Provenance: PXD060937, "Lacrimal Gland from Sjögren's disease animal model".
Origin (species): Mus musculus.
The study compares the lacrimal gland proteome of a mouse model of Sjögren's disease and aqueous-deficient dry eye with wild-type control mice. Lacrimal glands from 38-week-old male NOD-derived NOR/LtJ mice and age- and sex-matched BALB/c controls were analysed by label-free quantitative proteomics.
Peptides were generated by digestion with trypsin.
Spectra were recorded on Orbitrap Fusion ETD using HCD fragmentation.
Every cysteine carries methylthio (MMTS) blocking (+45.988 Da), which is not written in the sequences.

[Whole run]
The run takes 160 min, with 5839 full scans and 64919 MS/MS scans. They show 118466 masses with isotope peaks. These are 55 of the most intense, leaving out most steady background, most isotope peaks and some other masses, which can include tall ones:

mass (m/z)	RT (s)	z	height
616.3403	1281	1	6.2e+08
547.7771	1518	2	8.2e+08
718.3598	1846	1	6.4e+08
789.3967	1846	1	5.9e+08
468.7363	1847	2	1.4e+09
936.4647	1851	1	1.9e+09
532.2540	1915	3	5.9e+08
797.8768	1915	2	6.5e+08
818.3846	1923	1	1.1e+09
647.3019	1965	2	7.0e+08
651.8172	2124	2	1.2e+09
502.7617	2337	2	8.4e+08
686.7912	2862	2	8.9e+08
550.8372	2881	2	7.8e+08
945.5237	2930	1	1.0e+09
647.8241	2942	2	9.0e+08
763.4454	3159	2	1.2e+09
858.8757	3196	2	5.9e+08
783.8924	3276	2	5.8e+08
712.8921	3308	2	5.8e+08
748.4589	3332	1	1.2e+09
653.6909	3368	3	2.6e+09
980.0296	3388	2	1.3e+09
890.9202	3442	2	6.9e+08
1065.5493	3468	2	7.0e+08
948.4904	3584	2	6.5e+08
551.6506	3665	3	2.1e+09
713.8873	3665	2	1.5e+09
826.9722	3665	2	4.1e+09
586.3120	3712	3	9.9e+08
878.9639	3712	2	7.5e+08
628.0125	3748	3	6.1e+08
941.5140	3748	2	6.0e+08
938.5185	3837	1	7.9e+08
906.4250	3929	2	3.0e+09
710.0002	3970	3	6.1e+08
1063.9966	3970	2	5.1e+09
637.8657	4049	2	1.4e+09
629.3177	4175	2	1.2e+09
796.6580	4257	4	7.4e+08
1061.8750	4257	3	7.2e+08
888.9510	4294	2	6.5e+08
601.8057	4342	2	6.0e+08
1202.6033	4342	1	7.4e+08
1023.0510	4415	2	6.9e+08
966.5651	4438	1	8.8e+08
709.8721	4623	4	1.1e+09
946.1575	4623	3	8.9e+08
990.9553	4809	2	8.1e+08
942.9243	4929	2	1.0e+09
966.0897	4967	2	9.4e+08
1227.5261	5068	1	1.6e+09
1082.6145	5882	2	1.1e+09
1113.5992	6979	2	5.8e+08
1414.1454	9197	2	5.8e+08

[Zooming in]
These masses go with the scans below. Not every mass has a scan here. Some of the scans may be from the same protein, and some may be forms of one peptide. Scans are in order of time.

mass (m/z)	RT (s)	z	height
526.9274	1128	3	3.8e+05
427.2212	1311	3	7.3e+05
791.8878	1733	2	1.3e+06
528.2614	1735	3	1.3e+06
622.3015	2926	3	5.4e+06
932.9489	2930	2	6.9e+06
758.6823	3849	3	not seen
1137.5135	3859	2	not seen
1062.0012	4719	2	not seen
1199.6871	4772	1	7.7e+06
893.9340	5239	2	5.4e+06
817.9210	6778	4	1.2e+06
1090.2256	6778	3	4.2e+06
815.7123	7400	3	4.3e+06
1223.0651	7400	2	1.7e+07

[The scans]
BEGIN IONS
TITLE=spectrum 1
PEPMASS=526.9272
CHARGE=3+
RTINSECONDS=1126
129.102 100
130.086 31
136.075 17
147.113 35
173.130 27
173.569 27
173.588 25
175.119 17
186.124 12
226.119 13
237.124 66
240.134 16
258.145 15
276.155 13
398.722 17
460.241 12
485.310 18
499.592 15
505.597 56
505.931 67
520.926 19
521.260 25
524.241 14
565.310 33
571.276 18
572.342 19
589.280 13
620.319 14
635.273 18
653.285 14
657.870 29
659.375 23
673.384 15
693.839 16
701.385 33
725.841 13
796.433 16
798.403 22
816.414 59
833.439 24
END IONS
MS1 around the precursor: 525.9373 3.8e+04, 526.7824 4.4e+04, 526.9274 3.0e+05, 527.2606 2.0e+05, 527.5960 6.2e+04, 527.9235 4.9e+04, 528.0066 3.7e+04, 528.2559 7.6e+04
Peaks accounted for:
mz,ion
129.102,y1-18
130.086,y1-17
147.113,y1
258.145,y2-18
276.155,y2
520.926,precursor-18^3+
521.260,precursor-17^3+
572.342,b6
701.385,b7
725.841,y13^2+
798.403,b8-18
816.414,b8
Peptide: KAASLTEDMLENEK
Reliability: 90%
Protein: Galntl5 protein (Galntl5, Q497P0)

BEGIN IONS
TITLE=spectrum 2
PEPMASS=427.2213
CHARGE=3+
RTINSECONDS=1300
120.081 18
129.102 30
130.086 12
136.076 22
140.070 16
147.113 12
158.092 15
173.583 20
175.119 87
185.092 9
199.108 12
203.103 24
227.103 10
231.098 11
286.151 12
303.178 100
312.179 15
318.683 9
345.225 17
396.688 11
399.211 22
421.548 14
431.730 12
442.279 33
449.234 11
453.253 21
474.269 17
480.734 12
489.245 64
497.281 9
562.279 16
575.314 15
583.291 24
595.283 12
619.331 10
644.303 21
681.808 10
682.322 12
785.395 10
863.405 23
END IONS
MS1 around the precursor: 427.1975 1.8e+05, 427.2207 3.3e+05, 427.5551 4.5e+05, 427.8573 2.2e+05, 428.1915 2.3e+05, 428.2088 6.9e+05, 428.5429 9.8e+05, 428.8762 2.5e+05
Peaks accounted for:
mz,ion
158.092,y1-17
175.119,y1
199.108,a2
227.103,b2
286.151,y2-17
303.178,y2
318.683,b5^2+
421.548,precursor-17^3+
431.730,b7^2+
449.234,y7^2+
480.734,b8-17^2+
489.245,b8^2+
583.291,y9-17^2+
595.283,int(PRPED)
619.331,b5-17
644.303,y5
Peptide: PERPRPEDQR
Reliability: 99%
Protein: Homocysteine-responsive endoplasmic reticulum-resident ubiquitin-like domain member 1 protein (Herpud1, Q9JJK5)

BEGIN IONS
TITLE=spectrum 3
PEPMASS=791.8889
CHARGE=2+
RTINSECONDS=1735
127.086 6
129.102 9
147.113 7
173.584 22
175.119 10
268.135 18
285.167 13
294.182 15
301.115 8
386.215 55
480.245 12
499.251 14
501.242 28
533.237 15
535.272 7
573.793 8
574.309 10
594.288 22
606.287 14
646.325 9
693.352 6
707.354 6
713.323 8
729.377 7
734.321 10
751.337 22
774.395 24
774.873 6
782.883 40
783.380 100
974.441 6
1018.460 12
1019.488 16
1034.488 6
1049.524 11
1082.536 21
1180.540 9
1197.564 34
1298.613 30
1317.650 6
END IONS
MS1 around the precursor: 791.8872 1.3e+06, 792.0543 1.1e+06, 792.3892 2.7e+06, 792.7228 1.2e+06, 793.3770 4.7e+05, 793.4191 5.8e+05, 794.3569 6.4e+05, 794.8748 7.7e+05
Peaks accounted for:
mz,ion
175.119,y1
285.167,b2
386.215,y4
501.242,y5
713.323,y7
782.883,precursor-18^2+
783.380,precursor-17^2+
974.441,y9
1082.536,b9
1180.540,b10-17
1197.564,b10
1298.613,y12
Peptide: QRPVQNFPDDGGPR
Reliability: 90%
Protein: Homocysteine-responsive endoplasmic reticulum-resident ubiquitin-like domain member 1 protein (Herpud1, Q9JJK5)

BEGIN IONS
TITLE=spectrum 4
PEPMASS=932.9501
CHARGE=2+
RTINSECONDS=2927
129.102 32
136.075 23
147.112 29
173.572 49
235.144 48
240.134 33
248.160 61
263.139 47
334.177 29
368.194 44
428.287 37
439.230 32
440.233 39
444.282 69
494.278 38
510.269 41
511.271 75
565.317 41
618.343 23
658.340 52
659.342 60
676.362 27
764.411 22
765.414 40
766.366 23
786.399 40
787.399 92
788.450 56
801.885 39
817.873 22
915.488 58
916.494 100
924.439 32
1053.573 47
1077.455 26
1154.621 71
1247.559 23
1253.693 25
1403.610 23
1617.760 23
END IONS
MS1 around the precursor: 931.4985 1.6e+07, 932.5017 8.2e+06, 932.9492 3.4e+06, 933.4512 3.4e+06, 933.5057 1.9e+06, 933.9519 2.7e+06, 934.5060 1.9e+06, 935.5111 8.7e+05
Peaks accounted for:
mz,ion
129.102,y1-18
136.075,immonium Y
147.112,y1
235.144,a2
248.160,y2
263.139,b2
334.177,b3
444.282,y4
618.343,y6
766.366,y14^2+
788.450,y8
801.885,y15^2+
916.494,y9
924.439,precursor-17^2+
1053.573,y10
1077.455,b9
1154.621,y11
1247.559,b11
1253.693,y12
1403.610,b13-18
1617.760,b15
Peptide: VYACEVTHQGLSSPVTK
Reliability: 99%
Protein: Anti-lox-1 15C4 light chain (A0A097PUG4)

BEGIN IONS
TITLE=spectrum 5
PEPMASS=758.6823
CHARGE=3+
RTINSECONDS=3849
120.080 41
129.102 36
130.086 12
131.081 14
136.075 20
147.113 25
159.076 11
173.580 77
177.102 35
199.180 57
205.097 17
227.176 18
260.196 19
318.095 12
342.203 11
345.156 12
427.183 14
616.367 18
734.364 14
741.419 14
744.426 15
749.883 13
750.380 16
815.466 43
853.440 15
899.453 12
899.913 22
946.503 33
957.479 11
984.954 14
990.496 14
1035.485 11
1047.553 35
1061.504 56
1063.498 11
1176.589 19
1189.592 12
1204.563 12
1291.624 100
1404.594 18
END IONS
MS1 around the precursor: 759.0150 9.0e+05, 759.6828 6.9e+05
Peaks accounted for:
mz,ion
120.080,immonium F
129.102,y1-18
130.086,y1-17
136.075,immonium Y
147.113,y1
177.102,a2
205.097,b2
260.196,y2
318.095,int(DSD)
345.156,b4-18
734.364,y6
899.913,y15^2+
984.954,y17^2+
1035.485,y18^2+
1061.504,y9
1189.592,y10
Peptide: GFTGIDSDYEKPETPECVLK
Reliability: 90%
Protein: Bifunctional 3'-phosphoadenosine 5'-phosphosulfate synthase 2 (Papss2, O88428)
Further peaks fit a co-eluting peptide: IIDETMAQLQDLK, 2+, precursor 759.40. Ions: b2 227.176, b3 342.203, y5 616.367, y6 744.426, y7 815.466, y8 946.503, y9 1047.553, y10 1176.589, y11 1291.624

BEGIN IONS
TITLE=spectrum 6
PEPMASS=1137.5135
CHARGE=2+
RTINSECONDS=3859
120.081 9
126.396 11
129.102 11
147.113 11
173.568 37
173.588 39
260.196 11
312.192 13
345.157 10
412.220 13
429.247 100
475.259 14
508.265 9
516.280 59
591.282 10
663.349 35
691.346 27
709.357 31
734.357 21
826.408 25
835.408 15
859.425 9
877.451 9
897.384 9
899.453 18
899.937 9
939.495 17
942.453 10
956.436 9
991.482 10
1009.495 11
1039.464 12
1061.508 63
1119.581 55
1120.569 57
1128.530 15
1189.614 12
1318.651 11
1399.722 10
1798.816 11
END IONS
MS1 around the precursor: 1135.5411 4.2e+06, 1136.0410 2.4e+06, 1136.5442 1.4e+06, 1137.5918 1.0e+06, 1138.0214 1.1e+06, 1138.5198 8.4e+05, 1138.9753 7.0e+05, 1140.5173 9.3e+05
Same neutral mass as scan 5, at another charge and at about the same time. Shared peaks include that scan's y1, y2, y6, y9 and y10.
Peaks accounted for:
mz,ion
120.081,immonium F
129.102,y1-18
147.113,y1
260.196,y2
345.157,b4-18
508.265,y4
591.282,b6
734.357,y6
835.408,y7
956.436,y16^2+
1061.508,y9
1128.530,precursor-18^2+
1189.614,y10
1318.651,y11
1798.816,y15
Peptide: GFTGIDSDYEKPETPECVLK
Reliability: 99%
Protein: Bifunctional 3'-phosphoadenosine 5'-phosphosulfate synthase 2 (Papss2, O88428)

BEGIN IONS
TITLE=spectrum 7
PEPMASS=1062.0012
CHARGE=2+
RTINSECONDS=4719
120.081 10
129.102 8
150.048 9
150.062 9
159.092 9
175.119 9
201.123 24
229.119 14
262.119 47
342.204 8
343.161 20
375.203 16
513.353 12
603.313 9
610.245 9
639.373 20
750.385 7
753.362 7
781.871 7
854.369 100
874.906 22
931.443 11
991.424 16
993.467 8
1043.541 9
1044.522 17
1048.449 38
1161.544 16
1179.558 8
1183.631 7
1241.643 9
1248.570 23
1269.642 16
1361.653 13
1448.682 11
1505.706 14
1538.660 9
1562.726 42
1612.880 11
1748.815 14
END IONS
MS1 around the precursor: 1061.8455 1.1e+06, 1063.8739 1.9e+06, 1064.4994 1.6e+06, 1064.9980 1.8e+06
Peaks accounted for:
mz,ion
120.081,immonium F
159.092,immonium W
175.119,y1
201.123,int(SL)
262.119,b2
375.203,b3
610.245,y6
753.362,y15^2+
781.871,y16^2+
854.369,y8
874.906,y17^2+
931.443,y18^2+
991.424,y9
1048.449,y10
1161.544,y11
1241.643,a12
1248.570,y12
1269.642,b12
1361.653,y13
1448.682,y14
1505.706,y15
1562.726,y16
1748.815,y17
Peptide: FNIWGGSLSLGHPFGATGCR
Reliability: 99%
Protein: Trifunctional enzyme subunit beta, mitochondrial (Hadhb, Q99JY0)

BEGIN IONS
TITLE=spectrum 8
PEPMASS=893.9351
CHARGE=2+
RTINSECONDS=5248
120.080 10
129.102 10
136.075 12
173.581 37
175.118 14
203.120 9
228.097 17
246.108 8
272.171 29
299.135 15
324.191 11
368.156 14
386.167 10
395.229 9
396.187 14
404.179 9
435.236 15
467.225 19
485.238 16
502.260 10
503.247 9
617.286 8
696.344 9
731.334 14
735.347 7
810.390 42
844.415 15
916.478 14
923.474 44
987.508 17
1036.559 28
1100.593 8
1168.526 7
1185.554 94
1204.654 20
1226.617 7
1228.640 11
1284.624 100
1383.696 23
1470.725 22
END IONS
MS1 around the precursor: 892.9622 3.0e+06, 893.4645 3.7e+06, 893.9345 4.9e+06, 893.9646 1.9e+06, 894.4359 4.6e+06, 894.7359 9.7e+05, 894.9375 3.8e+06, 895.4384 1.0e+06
Peaks accounted for:
mz,ion
120.080,immonium F
136.075,immonium Y
175.118,y1
228.097,b3-18
246.108,b3
272.171,y2
299.135,b4-18
386.167,b5-18
404.179,b5
435.236,y3
485.238,b6-18
503.247,b6
696.344,y5
810.390,y6
923.474,y7
1036.559,y8
1168.526,y9-17
1185.554,y9
1284.624,y10
1383.696,y11
1470.725,y12
Peptide: SGTASVVCLLNNFYPR
Reliability: 99%
Protein: Anti-lox-1 15C4 light chain (A0A097PUG4)

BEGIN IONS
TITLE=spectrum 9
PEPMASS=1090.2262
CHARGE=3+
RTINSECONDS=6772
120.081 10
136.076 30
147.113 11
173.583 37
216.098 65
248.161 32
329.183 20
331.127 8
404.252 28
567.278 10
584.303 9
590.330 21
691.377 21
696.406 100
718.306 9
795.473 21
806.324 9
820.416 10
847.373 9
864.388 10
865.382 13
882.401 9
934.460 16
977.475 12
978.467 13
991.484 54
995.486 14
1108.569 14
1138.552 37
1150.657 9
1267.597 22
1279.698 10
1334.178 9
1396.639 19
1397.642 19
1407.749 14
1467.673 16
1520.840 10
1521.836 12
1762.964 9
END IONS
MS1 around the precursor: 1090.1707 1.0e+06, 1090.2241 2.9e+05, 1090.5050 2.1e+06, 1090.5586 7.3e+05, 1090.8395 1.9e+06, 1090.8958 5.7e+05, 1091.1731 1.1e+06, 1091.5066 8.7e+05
Peaks accounted for:
mz,ion
147.113,y1
216.098,b2
329.183,b3
584.303,b6-18
696.406,y6
795.473,y7
1150.657,y10
1279.698,y11
1334.178,y23^2+
1407.749,y12
1520.840,y13
1521.836,y13 iso1
1762.964,y15
Peptide: TNLSSVSDCVQQVVELLQEQNIVPHTTIK
Reliability: 90%
Protein: Bifunctional 3'-phosphoadenosine 5'-phosphosulfate synthase 2 (Papss2, O88428)
Further peaks fit a co-eluting peptide: SGTIFDNFLITNDEAYAEEFGNETWGVTK, 3+, precursor 1090.17. Ions: y2 248.161, y4 404.252, y5 590.330, y6 691.377, y7 820.416, b8 882.401, y8 934.460, y9 991.484, b9 995.486, b10 1108.569, y10 1138.552, y11 1267.597, y12 1396.639, y13 1467.673

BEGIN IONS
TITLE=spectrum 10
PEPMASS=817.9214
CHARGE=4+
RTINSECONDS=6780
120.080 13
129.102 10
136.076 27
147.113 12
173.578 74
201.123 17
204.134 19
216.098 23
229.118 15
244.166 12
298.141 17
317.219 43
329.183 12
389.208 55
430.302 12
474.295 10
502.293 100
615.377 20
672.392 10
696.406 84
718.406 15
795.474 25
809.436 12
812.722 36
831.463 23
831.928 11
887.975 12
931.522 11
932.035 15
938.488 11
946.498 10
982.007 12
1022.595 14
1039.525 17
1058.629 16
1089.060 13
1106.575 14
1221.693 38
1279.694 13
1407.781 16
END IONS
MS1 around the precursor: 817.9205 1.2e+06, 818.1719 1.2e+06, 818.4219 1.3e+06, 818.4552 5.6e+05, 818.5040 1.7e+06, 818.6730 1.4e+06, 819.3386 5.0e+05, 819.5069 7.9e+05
The same neutral mass as scan 9, in a different charge state and at about the same time. The peaks in common include scan 9's b2, b3, y1, y6, y7 and y11.
Peaks accounted for:
mz,ion
129.102,y1-18
147.113,y1
216.098,b2
329.183,b3
696.406,y6
795.474,y7
931.522,y16^2+
1022.595,y9
1279.694,y11
1407.781,y12
Peptide: TNLSSVSDCVQQVVELLQEQNIVPHTTIK
Reliability: 90%
Protein: Bifunctional 3'-phosphoadenosine 5'-phosphosulfate synthase 2 (Papss2, O88428)

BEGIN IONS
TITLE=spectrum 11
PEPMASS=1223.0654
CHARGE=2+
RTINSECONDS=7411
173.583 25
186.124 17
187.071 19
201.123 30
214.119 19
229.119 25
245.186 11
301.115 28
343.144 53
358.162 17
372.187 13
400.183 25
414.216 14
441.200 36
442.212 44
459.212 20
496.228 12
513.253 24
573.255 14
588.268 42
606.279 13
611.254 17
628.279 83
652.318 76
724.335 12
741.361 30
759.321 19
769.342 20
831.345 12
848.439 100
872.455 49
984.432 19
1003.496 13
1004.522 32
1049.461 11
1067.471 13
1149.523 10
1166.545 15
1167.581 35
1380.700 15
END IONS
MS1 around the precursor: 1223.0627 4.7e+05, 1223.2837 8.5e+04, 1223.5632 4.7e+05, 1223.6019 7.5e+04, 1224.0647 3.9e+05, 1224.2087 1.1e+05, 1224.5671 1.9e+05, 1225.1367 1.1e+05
Peaks accounted for:
mz,ion
201.123,a2
229.119,b2
245.186,y2
343.144,int(PMN)
358.162,b3
400.183,int(NVAD)
441.200,b4-18
442.212,int(PMNV)
459.212,b4
513.253,int(PMNVA)
588.268,b5-18
606.279,b5
628.279,int(PMNVAD)
769.342,b6
872.455,y8
984.432,b8
1003.496,y9
1067.471,b9-18
1166.545,b10-18
Peptide: DIETFYNTTVEEMPMNVADLI
Reliability: 90%
Protein: Eukaryotic initiation factor 4A-II (Eif4a2, P10630)

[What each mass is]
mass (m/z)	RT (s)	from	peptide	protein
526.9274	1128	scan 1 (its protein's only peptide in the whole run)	KAASLTEDMLENEK	Galntl5 (rests on one peptide)
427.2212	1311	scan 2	PERPRPEDQR	Herpud1
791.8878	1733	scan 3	QRPVQNFPDDGGPR	Herpud1
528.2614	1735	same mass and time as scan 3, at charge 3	QRPVQNFPDDGGPR	Herpud1
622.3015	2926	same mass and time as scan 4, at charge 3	VYACEVTHQGLSSPVTK	Anti-lox-1 15C4 light chain (A0A097PUG4)
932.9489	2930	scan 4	VYACEVTHQGLSSPVTK	Anti-lox-1 15C4 light chain (A0A097PUG4)
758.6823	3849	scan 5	GFTGIDSDYEKPETPECVLK	Papss2
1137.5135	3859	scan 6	GFTGIDSDYEKPETPECVLK	Papss2
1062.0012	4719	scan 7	FNIWGGSLSLGHPFGATGCR	Hadhb
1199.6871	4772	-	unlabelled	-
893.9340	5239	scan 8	SGTASVVCLLNNFYPR	Anti-lox-1 15C4 light chain (A0A097PUG4)
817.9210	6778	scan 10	TNLSSVSDCVQQVVELLQEQNIVPHTTIK	Papss2
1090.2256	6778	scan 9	TNLSSVSDCVQQVVELLQEQNIVPHTTIK	Papss2
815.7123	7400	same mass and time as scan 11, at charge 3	DIETFYNTTVEEMPMNVADLI	Eif4a2
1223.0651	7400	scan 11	DIETFYNTTVEEMPMNVADLI	Eif4a2

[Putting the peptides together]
- Scans 2 and 3: 2 peptides of Homocysteine-responsive endoplasmic reticulum-resident ubiquitin-like domain member 1 protein (Herpud1, Q9JJK5). These scans cover residues 46-55 and 312-325 of its 391 residues.
- Scans 4 and 8: 2 peptides of Anti-lox-1 15C4 light chain (A0A097PUG4). These scans cover residues 151-166 and 215-231 of its 238 residues.
- Scans 5, 6, 9 and 10: 2 peptides of Bifunctional 3'-phosphoadenosine 5'-phosphosulfate synthase 2 (Papss2, O88428). These scans cover residues 175-223 of its 621 residues.